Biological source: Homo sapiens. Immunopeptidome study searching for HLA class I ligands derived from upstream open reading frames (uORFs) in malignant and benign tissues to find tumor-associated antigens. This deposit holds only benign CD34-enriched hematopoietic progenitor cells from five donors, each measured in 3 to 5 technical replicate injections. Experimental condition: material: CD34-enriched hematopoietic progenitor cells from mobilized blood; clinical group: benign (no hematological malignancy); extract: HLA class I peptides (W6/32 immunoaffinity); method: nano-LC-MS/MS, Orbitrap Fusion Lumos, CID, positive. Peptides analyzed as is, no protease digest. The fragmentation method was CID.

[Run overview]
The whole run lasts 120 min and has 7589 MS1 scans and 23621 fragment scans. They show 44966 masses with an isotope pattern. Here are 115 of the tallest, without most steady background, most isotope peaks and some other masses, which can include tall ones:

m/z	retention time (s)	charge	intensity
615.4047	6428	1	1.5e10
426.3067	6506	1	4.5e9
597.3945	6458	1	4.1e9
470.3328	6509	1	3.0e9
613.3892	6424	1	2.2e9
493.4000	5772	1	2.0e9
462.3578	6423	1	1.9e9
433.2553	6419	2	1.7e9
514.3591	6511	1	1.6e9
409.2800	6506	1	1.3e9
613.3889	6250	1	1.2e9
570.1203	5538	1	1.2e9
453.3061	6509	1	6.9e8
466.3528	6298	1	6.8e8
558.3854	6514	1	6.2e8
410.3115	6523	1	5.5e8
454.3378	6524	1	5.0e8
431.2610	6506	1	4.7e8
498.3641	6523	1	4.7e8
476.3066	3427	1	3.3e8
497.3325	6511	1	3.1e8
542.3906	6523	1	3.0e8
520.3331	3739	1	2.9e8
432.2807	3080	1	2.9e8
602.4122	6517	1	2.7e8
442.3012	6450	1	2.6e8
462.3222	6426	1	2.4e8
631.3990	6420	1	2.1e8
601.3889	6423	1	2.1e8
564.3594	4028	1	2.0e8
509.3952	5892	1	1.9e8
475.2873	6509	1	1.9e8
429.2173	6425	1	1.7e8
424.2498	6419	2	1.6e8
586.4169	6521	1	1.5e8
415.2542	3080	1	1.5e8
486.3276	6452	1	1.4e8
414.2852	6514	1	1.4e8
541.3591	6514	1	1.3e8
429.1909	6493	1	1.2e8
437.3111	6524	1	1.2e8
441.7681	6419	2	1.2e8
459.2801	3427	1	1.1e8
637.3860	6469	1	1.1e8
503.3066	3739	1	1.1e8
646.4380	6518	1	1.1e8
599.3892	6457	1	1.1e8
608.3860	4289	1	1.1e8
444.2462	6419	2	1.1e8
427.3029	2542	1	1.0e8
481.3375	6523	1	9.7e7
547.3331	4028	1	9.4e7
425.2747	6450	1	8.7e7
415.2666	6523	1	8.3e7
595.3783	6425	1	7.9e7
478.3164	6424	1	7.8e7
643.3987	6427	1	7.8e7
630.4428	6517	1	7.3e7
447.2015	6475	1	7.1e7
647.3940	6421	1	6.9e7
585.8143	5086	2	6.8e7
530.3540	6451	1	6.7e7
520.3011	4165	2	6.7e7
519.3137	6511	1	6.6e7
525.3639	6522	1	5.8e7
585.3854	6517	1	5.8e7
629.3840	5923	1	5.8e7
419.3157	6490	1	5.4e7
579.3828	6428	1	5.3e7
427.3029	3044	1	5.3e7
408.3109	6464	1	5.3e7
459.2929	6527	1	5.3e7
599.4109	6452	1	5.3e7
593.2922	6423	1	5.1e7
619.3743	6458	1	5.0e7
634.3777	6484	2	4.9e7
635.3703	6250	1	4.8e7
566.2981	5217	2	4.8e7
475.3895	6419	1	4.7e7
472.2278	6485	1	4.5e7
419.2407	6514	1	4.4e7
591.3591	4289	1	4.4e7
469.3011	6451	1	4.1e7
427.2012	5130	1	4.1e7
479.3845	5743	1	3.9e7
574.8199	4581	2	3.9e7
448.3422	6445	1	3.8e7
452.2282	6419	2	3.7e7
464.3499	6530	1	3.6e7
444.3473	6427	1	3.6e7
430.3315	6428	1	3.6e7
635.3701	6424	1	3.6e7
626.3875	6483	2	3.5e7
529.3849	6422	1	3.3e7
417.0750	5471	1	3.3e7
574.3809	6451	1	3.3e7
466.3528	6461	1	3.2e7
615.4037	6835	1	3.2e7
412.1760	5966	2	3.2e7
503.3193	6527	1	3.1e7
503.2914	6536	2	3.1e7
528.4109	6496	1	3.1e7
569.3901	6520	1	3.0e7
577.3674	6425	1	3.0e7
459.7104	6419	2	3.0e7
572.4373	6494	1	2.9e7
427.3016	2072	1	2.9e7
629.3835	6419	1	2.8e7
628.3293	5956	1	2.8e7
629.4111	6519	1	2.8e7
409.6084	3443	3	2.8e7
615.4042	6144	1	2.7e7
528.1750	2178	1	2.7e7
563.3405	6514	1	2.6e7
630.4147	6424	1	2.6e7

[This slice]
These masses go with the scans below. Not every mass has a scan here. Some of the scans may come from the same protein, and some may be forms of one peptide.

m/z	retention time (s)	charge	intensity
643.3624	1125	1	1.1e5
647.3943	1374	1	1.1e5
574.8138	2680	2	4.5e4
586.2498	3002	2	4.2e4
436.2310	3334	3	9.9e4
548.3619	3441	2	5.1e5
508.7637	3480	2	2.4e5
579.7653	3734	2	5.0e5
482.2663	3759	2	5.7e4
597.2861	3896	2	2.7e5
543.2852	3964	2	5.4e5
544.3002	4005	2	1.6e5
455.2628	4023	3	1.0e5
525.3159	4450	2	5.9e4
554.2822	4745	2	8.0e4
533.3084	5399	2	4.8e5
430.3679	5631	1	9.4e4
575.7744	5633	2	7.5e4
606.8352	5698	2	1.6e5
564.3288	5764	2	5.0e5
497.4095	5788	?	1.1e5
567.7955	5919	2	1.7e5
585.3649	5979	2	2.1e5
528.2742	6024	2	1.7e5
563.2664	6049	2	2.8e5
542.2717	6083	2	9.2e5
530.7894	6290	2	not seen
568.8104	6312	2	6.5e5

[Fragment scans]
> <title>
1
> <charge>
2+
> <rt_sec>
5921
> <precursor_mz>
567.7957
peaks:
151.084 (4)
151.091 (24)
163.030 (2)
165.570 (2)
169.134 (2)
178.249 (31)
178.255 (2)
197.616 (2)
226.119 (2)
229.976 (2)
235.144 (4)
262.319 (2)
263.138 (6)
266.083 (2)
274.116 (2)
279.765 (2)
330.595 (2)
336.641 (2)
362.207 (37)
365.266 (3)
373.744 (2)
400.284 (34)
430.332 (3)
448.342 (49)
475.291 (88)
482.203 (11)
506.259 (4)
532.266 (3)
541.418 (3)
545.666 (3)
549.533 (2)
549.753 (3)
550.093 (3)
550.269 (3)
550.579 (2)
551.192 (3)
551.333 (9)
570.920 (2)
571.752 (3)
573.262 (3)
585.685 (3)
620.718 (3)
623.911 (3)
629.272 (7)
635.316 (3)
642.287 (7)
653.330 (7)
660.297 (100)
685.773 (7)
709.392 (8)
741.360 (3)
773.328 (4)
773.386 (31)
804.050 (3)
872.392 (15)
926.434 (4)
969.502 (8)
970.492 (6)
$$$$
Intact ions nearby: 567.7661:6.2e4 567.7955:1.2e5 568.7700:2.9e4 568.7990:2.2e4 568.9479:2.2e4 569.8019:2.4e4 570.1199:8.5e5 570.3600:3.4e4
Annotated peaks:
362.207: y3
475.291: y4
709.392: y6
573.262: b5
660.297: b6
773.386: b7
969.502: b9
642.287: b6-18
226.119: internal-PQ
Peptide: AEPQFSLPVF
ID confidence: 99%

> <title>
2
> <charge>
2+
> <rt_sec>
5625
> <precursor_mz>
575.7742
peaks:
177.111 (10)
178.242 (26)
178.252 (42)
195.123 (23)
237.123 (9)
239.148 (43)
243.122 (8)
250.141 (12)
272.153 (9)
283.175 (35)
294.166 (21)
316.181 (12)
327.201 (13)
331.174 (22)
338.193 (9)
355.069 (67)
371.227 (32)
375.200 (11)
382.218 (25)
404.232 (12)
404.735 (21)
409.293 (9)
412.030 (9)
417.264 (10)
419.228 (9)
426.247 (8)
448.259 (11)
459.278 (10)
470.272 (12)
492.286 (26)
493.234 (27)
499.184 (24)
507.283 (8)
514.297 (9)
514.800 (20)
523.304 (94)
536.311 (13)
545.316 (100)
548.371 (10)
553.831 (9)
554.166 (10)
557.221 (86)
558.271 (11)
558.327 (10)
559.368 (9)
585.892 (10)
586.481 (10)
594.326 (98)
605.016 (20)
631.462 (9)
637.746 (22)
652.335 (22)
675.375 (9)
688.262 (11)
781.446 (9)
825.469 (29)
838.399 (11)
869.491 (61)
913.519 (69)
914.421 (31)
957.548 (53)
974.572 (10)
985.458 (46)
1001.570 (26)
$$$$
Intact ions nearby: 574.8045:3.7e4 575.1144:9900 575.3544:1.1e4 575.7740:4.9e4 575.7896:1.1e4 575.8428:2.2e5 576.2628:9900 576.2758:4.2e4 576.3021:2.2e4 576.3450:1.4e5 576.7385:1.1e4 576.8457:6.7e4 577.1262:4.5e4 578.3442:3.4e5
Annotated peaks:
237.123: y2
594.326: y5
557.221: b5
914.421: b8
985.458: b9
Peptide: EEPSNPFLAF
ID confidence: 90%

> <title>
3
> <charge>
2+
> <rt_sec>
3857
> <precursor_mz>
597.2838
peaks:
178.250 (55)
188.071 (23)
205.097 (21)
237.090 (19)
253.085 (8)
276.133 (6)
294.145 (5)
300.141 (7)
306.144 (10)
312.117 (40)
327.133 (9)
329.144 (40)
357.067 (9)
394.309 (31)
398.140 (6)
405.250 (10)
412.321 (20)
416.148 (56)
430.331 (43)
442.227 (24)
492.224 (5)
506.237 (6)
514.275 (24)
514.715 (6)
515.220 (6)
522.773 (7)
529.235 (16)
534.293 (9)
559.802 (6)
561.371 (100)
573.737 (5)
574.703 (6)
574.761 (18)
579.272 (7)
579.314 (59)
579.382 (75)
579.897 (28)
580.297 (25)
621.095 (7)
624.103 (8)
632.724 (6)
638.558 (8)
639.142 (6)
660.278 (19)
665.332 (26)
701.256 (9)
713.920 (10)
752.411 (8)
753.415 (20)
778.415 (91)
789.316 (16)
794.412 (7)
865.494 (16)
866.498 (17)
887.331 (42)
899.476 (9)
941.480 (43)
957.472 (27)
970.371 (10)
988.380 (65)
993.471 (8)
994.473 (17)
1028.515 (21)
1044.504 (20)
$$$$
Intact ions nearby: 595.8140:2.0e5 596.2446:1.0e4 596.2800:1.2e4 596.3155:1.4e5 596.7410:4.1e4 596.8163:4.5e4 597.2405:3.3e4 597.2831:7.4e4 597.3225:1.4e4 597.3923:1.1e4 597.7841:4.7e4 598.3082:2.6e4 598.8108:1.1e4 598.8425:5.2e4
Annotated peaks:
253.085: y2
416.148: y3
529.235: y4
660.278: y5
789.316: y6
405.250: b3
534.293: b4
665.332: b5
778.415: b6
941.480: b7
1028.515: b8
398.140: y3-18
Peptide: KYLEMIYSM(+15.99)
ID confidence: 99%
Probable co-eluting peptide: SESHMEWTW/2 at m/z 596.74, with y1 205.097, y2 306.144, y3 492.224, b6 701.256, b7 887.331, b8 988.380

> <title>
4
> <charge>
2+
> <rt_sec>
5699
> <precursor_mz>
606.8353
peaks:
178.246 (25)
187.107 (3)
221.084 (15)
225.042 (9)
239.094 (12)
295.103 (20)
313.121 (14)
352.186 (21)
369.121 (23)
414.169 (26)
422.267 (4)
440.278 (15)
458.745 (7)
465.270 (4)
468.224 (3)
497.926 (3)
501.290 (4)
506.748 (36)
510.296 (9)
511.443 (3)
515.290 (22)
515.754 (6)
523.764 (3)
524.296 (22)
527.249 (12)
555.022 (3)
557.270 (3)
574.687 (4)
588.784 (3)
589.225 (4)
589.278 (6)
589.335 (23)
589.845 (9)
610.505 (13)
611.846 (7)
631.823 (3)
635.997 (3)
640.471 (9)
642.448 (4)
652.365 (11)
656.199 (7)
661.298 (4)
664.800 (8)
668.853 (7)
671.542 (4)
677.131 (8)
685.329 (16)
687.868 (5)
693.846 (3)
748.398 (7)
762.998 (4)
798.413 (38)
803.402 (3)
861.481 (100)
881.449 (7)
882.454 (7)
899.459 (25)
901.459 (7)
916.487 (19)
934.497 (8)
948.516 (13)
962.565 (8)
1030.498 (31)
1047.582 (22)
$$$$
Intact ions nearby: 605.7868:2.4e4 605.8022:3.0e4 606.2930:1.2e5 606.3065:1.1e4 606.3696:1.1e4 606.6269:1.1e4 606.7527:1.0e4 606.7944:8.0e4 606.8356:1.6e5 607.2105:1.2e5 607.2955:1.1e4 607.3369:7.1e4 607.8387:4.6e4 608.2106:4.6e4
Annotated peaks:
352.186: y3
465.270: y4
962.565: y8
748.398: b6
861.481: b7
948.516: b8
1047.582: b9
524.296: b9^2+
515.290: b9-18^2+
Peptide: SYIDRLISVF
ID confidence: 98%
Probable co-eluting peptide: QEWLQLTMY/2 at m/z 606.29, with y2 313.121, y3 414.169, y4 527.249, b4 557.270, b5 685.329, b6 798.413, b7 899.459, b8 1030.498

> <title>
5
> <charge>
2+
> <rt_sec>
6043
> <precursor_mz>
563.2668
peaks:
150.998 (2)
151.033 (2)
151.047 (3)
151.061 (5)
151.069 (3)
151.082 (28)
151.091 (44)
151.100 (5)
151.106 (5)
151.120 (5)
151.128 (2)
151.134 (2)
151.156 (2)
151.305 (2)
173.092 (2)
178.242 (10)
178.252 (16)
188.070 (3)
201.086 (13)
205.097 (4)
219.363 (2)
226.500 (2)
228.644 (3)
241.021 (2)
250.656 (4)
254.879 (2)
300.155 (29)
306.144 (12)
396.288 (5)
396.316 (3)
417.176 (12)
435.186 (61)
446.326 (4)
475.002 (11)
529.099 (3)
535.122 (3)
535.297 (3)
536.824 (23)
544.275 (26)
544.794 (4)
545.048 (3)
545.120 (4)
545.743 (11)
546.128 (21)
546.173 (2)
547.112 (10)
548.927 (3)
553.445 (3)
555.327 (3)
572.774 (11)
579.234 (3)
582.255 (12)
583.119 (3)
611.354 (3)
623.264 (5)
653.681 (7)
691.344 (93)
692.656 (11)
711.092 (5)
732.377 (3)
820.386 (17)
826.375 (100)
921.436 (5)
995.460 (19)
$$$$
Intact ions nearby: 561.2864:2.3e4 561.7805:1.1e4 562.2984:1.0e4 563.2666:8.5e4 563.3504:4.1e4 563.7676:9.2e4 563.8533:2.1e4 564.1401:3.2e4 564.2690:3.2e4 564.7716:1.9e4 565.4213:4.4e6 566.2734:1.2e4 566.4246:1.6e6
Annotated peaks:
205.097: y1
306.144: y2
435.186: y3
582.255: y4
826.375: y6
201.086: b2
300.155: b3
544.275: b5
691.344: b6
820.386: b7
921.436: b8
417.176: y3-18
173.092: a2
Peptide: AEVPFFETW
ID confidence: 99%

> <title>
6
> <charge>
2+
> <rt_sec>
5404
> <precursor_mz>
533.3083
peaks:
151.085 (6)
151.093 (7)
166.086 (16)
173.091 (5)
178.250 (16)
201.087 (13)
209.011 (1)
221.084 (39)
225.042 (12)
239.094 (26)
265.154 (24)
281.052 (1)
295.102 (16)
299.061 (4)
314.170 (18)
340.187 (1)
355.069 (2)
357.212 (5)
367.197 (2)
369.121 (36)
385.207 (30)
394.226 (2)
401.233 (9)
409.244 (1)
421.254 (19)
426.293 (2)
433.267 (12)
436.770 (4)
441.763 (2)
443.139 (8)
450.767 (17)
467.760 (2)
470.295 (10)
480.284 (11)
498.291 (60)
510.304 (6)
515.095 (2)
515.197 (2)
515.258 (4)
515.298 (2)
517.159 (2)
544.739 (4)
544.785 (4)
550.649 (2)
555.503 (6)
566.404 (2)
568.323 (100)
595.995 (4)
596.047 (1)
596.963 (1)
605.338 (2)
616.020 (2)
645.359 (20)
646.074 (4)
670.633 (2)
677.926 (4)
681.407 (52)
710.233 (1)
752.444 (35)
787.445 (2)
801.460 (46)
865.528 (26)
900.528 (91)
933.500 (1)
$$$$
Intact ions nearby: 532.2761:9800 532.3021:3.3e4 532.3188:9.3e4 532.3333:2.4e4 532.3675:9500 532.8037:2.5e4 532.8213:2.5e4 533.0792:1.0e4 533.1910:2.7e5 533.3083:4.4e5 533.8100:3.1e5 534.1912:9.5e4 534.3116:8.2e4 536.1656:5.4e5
Annotated peaks:
166.086: y1
265.154: y2
421.254: y3
568.323: y4
681.407: y5
752.444: y6
865.528: y7
433.267: y7^2+
201.087: b2
314.170: b3
385.207: b4
498.291: b5
645.359: b6
801.460: b7
401.233: b7^2+
900.528: b8
450.767: b8^2+
367.197: b4-18
480.284: b5-18
441.763: b8-18^2+
173.091: a2
357.212: a4
470.295: a5
Peptide: AELAIFRVF
ID confidence: 99%

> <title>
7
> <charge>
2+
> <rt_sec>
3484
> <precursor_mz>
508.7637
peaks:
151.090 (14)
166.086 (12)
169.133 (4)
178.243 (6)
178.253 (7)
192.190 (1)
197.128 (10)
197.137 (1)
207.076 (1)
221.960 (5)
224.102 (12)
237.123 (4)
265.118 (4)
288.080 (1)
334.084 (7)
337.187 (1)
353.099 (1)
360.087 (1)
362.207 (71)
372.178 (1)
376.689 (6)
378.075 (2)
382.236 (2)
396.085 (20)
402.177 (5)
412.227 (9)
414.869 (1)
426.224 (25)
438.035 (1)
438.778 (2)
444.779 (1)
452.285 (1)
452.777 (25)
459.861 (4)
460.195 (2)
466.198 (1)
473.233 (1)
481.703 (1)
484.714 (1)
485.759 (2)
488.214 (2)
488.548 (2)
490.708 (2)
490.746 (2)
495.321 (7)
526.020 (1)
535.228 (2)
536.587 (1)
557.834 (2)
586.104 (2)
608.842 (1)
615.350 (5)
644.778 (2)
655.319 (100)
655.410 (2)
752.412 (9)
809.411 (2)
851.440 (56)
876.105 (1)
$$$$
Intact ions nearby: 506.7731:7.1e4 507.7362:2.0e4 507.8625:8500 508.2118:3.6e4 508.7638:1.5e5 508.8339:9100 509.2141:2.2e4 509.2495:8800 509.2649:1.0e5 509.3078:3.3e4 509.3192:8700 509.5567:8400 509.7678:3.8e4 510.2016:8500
Annotated peaks:
166.086: y1
362.207: y3
615.350: y6
752.412: y7
265.118: b2
402.177: b3
655.319: b6
376.689: b7^2+
851.440: b8
426.224: b8^2+
237.123: a2
169.133: internal-VP-28
197.128: internal-VP
Peptide: TYHPGVPVF
ID confidence: 99%

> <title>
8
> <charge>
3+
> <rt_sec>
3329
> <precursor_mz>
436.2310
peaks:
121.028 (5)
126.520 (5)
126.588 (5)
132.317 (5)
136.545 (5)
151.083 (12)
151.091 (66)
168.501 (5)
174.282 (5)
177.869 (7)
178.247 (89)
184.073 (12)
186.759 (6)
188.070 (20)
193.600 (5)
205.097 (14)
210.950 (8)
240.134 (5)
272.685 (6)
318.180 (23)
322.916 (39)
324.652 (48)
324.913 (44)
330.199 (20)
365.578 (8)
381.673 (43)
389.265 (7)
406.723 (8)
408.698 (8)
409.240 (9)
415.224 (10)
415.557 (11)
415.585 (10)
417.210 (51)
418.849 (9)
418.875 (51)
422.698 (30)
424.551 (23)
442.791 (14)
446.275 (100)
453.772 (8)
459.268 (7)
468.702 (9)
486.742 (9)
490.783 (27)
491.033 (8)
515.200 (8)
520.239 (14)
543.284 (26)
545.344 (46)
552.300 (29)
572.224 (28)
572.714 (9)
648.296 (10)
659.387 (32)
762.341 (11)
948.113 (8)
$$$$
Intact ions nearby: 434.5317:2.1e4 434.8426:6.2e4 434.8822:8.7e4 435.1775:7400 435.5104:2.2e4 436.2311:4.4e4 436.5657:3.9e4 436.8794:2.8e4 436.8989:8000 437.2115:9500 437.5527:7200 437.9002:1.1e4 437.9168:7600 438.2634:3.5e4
Annotated peaks:
205.097: y1
318.180: y2
446.275: y3
545.344: y4
659.387: y5
330.199: y5^2+
520.239: b4
648.296: b5
324.652: b5^2+
762.341: b6
381.673: b6^2+
240.134: b2-18
422.698: b7-17^2+
486.742: b8-17^2+
543.284: b9-17^2+
Peptide: KEFDQNVKLW
ID confidence: 99%

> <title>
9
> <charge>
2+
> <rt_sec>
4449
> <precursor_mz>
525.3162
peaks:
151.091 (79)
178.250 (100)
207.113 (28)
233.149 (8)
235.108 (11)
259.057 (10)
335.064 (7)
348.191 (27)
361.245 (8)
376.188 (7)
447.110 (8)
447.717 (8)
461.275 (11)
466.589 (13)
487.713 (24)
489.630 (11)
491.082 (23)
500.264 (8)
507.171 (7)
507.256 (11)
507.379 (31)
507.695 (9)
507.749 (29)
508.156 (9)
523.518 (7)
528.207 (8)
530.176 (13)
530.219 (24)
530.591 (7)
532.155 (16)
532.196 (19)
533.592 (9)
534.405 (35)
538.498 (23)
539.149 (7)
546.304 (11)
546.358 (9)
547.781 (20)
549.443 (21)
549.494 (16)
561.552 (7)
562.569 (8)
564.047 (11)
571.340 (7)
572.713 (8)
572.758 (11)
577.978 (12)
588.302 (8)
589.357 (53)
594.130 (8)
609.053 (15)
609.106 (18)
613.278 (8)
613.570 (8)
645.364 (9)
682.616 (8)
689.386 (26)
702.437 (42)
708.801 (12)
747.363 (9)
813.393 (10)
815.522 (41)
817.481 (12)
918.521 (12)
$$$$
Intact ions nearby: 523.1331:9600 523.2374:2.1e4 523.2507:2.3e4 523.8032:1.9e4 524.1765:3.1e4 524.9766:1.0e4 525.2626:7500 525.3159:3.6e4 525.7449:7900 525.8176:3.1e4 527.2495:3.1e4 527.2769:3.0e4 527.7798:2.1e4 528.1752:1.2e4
Annotated peaks:
233.149: y2
361.245: y3
589.357: y5
702.437: y6
815.522: y7
235.108: b2
348.191: b3
461.275: b4
689.386: b6
817.481: b7
918.521: b8
571.340: y5-18
207.113: a2
Peptide: AYLIDIKTI
ID confidence: 99%

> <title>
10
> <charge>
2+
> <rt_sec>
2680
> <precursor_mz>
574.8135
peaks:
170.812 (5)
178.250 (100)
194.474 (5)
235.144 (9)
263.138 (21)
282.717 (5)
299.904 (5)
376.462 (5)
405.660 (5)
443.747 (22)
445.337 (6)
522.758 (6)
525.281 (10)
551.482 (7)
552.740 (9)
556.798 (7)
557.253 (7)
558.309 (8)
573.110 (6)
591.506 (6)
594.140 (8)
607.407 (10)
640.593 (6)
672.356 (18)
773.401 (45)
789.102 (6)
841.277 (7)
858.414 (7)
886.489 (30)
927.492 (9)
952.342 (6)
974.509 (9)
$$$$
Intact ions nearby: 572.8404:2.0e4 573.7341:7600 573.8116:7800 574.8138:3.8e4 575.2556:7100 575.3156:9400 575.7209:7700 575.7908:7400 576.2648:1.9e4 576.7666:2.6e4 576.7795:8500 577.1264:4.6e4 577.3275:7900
Annotated peaks:
558.309: y4
672.356: y5
773.401: y6
886.489: y7
443.747: y7^2+
525.281: y8^2+
263.138: b2
974.509: b8
858.414: b7-17
235.144: a2
Peptide: VYITNFHVR
ID confidence: 99%

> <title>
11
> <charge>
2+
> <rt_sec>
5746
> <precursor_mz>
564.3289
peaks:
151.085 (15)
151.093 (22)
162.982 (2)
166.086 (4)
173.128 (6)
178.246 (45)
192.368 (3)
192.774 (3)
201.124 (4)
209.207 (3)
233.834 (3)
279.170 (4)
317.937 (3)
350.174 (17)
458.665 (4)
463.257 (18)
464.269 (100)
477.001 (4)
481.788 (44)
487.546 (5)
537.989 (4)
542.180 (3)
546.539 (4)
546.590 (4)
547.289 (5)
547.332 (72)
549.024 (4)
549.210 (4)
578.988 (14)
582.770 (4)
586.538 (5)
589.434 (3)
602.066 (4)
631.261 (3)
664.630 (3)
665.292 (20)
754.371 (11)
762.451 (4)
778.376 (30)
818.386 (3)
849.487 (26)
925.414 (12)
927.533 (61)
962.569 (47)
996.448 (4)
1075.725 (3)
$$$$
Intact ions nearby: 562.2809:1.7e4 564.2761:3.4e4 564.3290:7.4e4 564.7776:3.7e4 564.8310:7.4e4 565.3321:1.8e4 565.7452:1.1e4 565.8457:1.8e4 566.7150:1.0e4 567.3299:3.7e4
Annotated peaks: -
Peptide: not identified
Part of the spectrum fits: VYTDWIM(+15.99)AL/2 at m/z 564.28, with y3 350.174, y4 463.257, b5 665.292, b6 778.376, b7 925.414, b8 996.448

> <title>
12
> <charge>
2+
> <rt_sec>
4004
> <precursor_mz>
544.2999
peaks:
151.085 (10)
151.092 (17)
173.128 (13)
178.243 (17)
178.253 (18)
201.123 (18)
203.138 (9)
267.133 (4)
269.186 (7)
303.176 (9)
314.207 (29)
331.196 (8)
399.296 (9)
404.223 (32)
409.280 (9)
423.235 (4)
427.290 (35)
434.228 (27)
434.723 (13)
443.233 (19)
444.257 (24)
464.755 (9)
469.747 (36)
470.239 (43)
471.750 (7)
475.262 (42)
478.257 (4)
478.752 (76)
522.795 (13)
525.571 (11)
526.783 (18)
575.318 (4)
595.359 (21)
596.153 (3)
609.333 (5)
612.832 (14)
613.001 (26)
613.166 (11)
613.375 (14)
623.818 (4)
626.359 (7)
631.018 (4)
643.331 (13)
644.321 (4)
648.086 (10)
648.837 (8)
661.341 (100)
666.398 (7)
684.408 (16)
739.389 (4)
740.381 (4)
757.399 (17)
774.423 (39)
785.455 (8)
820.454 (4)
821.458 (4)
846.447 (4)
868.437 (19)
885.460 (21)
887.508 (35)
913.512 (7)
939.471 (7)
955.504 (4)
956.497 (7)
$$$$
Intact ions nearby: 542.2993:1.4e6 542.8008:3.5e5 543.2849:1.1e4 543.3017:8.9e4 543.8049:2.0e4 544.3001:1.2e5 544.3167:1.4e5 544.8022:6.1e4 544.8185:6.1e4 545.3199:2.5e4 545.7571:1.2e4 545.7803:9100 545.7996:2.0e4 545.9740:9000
Annotated peaks:
203.138: y2
331.196: y3
575.318: y5
846.447: y7
626.359: b5
757.399: b6
885.460: b7
443.233: b7^2+
956.497: b8
478.752: b8^2+
609.333: b5-17
739.389: b6-18
868.437: b7-17
434.228: b7-18^2+
434.723: b7-17^2+
939.471: b8-17
469.747: b8-18^2+
470.239: b8-17^2+
Peptide: QIRDIMQAL
ID confidence: 95%
Probable co-eluting peptide: SILLWATQR/2 at m/z 544.32, with b2 201.123, y2 303.176, b3 314.207, y3 404.223, b4 427.290, y4 475.262, y5 661.341, b6 684.408, y6 774.423, b7 785.455, y7 887.508, b8 913.512

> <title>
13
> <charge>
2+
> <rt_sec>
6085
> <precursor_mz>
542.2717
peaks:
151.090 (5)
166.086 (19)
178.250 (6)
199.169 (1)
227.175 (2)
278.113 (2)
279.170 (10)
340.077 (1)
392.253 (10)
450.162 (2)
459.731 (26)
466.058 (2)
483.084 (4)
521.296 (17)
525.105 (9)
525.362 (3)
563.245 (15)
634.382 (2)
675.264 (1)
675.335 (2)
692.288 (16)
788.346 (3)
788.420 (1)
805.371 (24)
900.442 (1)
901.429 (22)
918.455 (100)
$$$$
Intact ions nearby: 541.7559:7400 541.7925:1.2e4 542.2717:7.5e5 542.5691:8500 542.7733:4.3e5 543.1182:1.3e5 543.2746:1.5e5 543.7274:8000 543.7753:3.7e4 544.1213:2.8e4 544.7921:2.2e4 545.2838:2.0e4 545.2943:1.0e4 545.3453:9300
Annotated peaks:
166.086: y1
279.170: y2
392.253: y3
521.296: y4
634.382: y5
278.113: b2
450.162: b4
563.245: b5
692.288: b6
805.371: b7
918.455: b8
788.420: y7-18
675.264: b6-17
788.346: b7-17
900.442: b8-18
901.429: b8-17
227.175: internal-LL
Peptide: NYGDIELLF
ID confidence: 99%

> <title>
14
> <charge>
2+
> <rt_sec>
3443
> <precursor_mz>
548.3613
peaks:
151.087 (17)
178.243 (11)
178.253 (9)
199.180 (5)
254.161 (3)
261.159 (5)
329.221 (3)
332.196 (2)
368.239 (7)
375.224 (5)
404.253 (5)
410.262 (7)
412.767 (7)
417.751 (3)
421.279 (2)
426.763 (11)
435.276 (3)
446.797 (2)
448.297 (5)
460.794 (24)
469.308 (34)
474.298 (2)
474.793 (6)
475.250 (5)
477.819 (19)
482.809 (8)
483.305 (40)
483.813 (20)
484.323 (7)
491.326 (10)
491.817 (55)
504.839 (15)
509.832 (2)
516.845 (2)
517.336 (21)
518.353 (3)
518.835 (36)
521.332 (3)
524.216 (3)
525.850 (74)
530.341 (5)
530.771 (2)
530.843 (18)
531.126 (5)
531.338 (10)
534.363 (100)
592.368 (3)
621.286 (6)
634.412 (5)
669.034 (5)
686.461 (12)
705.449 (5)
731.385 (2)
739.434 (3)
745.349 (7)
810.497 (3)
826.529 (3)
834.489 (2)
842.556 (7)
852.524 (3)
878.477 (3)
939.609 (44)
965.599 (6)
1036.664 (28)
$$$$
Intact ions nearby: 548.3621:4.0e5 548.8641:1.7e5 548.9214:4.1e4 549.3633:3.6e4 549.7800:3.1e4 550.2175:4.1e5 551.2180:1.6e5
Annotated peaks:
686.461: y6
842.556: y7
939.609: y8
254.161: b2
410.262: b3
965.599: b8
483.305: b8^2+
474.298: b8-18^2+
474.793: b8-17^2+
Peptide: RPREKKLGL-(-0.98)
ID confidence: 30%

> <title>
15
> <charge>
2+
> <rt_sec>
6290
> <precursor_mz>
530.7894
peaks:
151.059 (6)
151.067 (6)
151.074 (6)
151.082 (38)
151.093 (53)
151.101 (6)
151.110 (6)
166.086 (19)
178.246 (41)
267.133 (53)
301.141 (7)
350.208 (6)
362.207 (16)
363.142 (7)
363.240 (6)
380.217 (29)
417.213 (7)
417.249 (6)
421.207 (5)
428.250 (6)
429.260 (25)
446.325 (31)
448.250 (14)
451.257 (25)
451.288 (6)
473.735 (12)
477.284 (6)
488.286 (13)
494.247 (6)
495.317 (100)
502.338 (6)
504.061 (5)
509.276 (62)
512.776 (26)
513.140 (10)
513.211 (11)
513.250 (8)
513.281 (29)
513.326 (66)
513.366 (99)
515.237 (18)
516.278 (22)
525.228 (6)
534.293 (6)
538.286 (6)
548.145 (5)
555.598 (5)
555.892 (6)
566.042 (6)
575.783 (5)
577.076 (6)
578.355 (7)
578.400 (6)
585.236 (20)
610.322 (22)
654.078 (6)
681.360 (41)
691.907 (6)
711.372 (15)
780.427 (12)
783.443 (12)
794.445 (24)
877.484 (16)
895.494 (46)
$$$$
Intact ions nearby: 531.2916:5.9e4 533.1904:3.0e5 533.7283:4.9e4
Annotated peaks:
166.086: y1
267.133: y2
380.217: y3
421.207: b4
534.293: b5
681.360: b6
794.445: b7
895.494: b8
362.207: y3-18
509.276: y4-18
780.427: y7-18
516.278: b5-18
877.484: b8-18
Peptide: VYGTIFLTF
ID confidence: 90%
Other contenders: ATLFTFLTF, probability 10%

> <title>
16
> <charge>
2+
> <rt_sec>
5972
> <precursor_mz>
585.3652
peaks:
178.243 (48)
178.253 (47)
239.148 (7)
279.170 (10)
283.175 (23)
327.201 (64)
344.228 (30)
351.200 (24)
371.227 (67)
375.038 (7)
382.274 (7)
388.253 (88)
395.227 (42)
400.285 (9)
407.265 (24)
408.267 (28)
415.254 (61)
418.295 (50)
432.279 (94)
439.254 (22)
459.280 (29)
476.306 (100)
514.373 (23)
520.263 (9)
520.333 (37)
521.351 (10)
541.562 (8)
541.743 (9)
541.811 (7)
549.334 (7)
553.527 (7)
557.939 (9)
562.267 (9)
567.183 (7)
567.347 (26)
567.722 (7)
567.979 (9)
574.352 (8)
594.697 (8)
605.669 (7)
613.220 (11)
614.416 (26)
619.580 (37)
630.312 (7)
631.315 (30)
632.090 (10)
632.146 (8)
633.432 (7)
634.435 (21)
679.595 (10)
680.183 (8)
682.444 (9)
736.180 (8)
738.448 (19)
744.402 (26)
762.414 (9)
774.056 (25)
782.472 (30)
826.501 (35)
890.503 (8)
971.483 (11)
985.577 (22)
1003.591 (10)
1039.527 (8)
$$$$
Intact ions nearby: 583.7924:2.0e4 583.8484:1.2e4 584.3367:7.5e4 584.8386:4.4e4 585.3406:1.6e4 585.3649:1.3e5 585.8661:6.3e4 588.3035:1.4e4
Annotated peaks: -
Peptide: unknown

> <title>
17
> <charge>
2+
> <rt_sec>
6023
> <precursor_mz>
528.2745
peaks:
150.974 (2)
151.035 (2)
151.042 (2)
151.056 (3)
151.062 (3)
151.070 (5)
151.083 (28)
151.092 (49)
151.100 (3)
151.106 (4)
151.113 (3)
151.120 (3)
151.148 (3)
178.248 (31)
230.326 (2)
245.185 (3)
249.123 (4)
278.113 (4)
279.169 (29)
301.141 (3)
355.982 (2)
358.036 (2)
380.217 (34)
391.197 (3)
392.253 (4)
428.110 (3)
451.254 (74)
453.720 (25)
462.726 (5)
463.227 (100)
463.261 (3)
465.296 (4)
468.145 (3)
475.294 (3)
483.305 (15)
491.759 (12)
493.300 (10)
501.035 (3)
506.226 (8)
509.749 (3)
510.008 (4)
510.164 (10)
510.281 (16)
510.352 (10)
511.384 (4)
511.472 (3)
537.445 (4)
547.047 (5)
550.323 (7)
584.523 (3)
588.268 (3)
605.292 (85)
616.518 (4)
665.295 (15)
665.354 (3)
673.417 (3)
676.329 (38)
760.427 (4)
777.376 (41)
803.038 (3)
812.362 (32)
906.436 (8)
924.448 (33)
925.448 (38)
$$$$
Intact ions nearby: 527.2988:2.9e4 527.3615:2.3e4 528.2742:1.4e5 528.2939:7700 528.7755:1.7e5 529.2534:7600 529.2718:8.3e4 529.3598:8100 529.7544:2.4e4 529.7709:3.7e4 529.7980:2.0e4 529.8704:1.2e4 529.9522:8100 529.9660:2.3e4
Annotated peaks:
279.169: y2
380.217: y3
451.254: y4
550.323: y5
665.354: y6
278.113: b2
391.197: b3
506.226: b4
605.292: b5
676.329: b6
777.376: b7
924.448: b8
760.427: y7-18
588.268: b5-17
906.436: b8-18
249.123: internal-TF
925.448: b8 13C
Peptide: NYLDVATFL
ID confidence: 99%

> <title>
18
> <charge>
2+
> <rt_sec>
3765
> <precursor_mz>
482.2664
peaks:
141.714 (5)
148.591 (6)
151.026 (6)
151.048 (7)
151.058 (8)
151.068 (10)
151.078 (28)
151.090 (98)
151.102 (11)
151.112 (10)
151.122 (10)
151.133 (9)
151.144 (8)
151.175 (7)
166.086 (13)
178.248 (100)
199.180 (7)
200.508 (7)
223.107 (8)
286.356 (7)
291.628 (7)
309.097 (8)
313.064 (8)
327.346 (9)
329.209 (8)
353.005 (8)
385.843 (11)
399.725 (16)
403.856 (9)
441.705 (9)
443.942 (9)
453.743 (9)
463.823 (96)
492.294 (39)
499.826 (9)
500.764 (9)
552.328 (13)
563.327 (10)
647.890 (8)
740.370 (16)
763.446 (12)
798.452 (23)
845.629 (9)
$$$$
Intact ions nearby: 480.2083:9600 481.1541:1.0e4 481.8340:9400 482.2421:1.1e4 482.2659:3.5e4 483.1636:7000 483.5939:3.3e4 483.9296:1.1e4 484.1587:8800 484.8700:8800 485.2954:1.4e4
Annotated peaks:
166.086: y1
492.294: y4
563.327: y5
763.446: y7
798.452: b8
399.725: b8^2+
Peptide: AESIAGLRF
ID confidence: 98%

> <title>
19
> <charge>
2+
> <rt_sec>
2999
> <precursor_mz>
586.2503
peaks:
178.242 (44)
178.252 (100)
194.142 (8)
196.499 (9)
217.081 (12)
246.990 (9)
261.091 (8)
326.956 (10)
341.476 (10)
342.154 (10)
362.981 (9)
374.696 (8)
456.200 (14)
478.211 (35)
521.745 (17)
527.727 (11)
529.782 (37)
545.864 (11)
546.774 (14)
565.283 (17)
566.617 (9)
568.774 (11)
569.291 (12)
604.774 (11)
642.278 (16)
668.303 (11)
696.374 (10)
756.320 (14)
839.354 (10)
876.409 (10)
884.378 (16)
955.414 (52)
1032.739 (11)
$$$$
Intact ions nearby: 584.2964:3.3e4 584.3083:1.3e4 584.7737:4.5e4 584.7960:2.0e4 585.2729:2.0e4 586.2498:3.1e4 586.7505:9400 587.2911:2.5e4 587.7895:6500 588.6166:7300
Annotated peaks:
342.154: y2
456.200: y3
642.278: y4
756.320: y5
884.378: y7
955.414: y8
478.211: y8^2+
217.081: b2
Peptide: SEAGANWNHW
ID confidence: 99%

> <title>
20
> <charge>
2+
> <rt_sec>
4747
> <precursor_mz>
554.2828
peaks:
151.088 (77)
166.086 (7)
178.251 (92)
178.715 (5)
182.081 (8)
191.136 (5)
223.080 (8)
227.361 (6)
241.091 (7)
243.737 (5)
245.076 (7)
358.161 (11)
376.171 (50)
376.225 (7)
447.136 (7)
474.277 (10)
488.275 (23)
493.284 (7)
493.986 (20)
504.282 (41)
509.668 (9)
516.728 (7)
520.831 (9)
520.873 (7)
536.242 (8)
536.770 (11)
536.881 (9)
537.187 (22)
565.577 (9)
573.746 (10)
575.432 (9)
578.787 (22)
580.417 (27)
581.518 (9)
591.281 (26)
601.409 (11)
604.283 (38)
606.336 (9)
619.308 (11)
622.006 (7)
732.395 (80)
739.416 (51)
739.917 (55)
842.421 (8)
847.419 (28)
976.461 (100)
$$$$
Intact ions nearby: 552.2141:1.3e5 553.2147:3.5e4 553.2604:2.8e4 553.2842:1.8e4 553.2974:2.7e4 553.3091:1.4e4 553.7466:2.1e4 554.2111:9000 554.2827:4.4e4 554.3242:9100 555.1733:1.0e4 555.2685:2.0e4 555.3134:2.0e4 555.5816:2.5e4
Annotated peaks:
376.171: y3
604.283: y5
376.225: b3
504.282: b4
619.308: b5
732.395: b6
847.419: b7
976.461: b8
358.161: y3-18
Peptide: VYIQDLDEI
ID confidence: 95%

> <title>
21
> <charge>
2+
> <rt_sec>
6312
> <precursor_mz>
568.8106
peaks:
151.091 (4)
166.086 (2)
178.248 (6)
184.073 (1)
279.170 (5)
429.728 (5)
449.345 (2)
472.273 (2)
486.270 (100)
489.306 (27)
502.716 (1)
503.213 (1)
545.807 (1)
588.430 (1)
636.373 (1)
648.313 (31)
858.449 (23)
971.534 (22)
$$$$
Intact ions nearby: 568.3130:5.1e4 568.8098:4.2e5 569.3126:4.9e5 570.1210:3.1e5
Annotated peaks:
166.086: y1
279.170: y2
489.306: y4
636.373: y5
648.313: b5
858.449: b7
429.728: b7^2+
971.534: b8
486.270: b8^2+
Peptide: HYSLFPLLF
ID confidence: 99%

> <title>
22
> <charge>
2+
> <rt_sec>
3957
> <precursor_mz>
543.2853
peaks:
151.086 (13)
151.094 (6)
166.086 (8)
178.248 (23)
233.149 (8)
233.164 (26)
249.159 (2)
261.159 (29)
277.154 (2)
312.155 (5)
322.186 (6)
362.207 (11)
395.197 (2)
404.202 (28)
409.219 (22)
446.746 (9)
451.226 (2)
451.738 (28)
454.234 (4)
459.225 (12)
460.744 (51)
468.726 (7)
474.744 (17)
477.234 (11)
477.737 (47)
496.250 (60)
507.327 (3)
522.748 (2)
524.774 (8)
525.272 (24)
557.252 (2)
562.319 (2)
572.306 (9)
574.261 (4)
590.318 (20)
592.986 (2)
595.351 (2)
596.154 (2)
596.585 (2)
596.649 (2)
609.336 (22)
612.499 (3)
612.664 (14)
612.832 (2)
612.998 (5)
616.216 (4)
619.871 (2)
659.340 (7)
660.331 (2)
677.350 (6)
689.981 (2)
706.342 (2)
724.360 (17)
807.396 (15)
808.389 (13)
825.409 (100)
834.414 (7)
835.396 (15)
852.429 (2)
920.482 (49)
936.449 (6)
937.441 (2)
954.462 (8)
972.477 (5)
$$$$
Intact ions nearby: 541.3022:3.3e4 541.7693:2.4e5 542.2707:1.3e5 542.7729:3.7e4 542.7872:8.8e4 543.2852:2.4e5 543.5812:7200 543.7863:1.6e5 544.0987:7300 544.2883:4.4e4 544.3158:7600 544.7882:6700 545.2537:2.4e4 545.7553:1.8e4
Annotated peaks:
166.086: y1
322.186: y2
409.219: y3
496.250: y4
609.336: y5
724.360: y6
825.409: y7
972.477: y8
261.159: b2
362.207: b3
477.234: b4
590.318: b5
677.350: b6
920.482: b8
460.744: b8^2+
807.396: y7-18
808.389: y7-17
404.202: y7-18^2+
954.462: y8-18
477.737: y8-18^2+
459.225: b4-18
572.306: b5-18
659.340: b6-18
451.738: b8-18^2+
233.164: a2
562.319: a5
Peptide: IFTDLSSRF
ID confidence: 99%

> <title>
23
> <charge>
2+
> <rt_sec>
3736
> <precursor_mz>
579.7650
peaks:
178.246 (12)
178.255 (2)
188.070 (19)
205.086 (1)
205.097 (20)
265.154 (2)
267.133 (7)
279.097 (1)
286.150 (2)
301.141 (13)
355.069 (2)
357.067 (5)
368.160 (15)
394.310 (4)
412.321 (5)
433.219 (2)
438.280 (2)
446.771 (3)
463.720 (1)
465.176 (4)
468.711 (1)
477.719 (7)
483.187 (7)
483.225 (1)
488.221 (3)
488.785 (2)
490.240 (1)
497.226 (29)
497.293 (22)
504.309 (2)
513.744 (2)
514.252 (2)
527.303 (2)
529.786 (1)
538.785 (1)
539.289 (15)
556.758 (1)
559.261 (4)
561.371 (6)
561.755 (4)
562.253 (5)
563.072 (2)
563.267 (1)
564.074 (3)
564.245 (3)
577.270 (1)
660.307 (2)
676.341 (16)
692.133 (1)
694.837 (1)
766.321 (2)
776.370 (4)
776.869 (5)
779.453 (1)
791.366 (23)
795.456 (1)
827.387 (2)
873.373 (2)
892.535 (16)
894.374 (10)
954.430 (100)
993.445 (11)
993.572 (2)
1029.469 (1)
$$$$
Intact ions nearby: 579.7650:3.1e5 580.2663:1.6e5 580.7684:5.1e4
Annotated peaks:
205.097: y1
368.160: y2
483.187: y3
873.373: y7
286.150: b2
433.219: b3
490.240: b4
577.270: b5
676.341: b6
791.366: b7
954.430: b8
477.719: b8^2+
465.176: y3-18
564.245: y4-18
559.261: b5-18
468.711: b8-18^2+
279.097: internal-DY
Peptide: REFGSVDYW
ID confidence: 99%

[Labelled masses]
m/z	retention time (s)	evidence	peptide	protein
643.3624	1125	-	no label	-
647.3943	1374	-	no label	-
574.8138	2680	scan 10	VYITNFHVR	POLR2B
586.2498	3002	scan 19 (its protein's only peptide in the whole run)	SEAGANWNHW	GALT (rests on one peptide)
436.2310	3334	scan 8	KEFDQNVKLW	CHORDC1
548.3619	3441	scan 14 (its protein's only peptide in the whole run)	RPREKKLGL-(-0.98) (only a guess)	DPM1, if the peptide is right (rests on one peptide)
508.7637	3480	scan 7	TYHPGVPVF	CHORDC1
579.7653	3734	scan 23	REFGSVDYW	METTL13
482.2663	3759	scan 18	AESIAGLRF	KATNIP
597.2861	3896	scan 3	KYLEMIYSM(+15.99)	IPO7
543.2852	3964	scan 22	IFTDLSSRF	XRCC5
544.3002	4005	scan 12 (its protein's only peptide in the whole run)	QIRDIMQAL	TERF2 (rests on one peptide)
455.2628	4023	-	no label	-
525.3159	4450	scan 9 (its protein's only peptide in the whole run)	AYLIDIKTI	IFT172 (rests on one peptide)
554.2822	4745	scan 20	VYIQDLDEI	ASCC3
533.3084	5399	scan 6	AELAIFRVF	ASCC3
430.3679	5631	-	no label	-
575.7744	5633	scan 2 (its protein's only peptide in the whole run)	EEPSNPFLAF	KDM3B (rests on one peptide)
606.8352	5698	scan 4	SYIDRLISVF	TRRAP
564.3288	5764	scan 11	no label	-
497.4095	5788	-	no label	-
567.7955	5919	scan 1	AEPQFSLPVF	METTL13
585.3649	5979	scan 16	no label	-
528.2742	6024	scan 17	NYLDVATFL	ASCC3
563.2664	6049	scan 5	AEVPFFETW	MED24
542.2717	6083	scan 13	NYGDIELLF	TRRAP
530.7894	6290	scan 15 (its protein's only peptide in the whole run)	VYGTIFLTF	SLC12A4 (rests on one peptide)
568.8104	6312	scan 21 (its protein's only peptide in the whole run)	HYSLFPLLF	ALG8 (rests on one peptide)

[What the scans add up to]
- Scans 1 and 23: 2 peptides of eEF1A lysine and N-terminal methyltransferase (METTL13, Q8N6R0). These scans cover residues 9-17 and 196-205 of its 699 residues.
- Scans 4 and 13: 2 peptides of Transformation/transcription domain-associated protein (TRRAP, Q9Y4A5). These scans cover residues 1707-1715 and 2284-2293 of its 3859 residues.
- Scans 6, 17 and 20: 3 peptides of Activating signal cointegrator 1 complex subunit 3 (ASCC3, Q8N3C0). These scans cover residues 458-466, 653-661 and 1359-1367 of its 2202 residues.
- Scans 7 and 8: 2 peptides of Cysteine and histidine-rich domain-containing protein 1 (CHORDC1, Q9UHD1). These scans cover residues 25-33 and 274-283 of its 332 residues.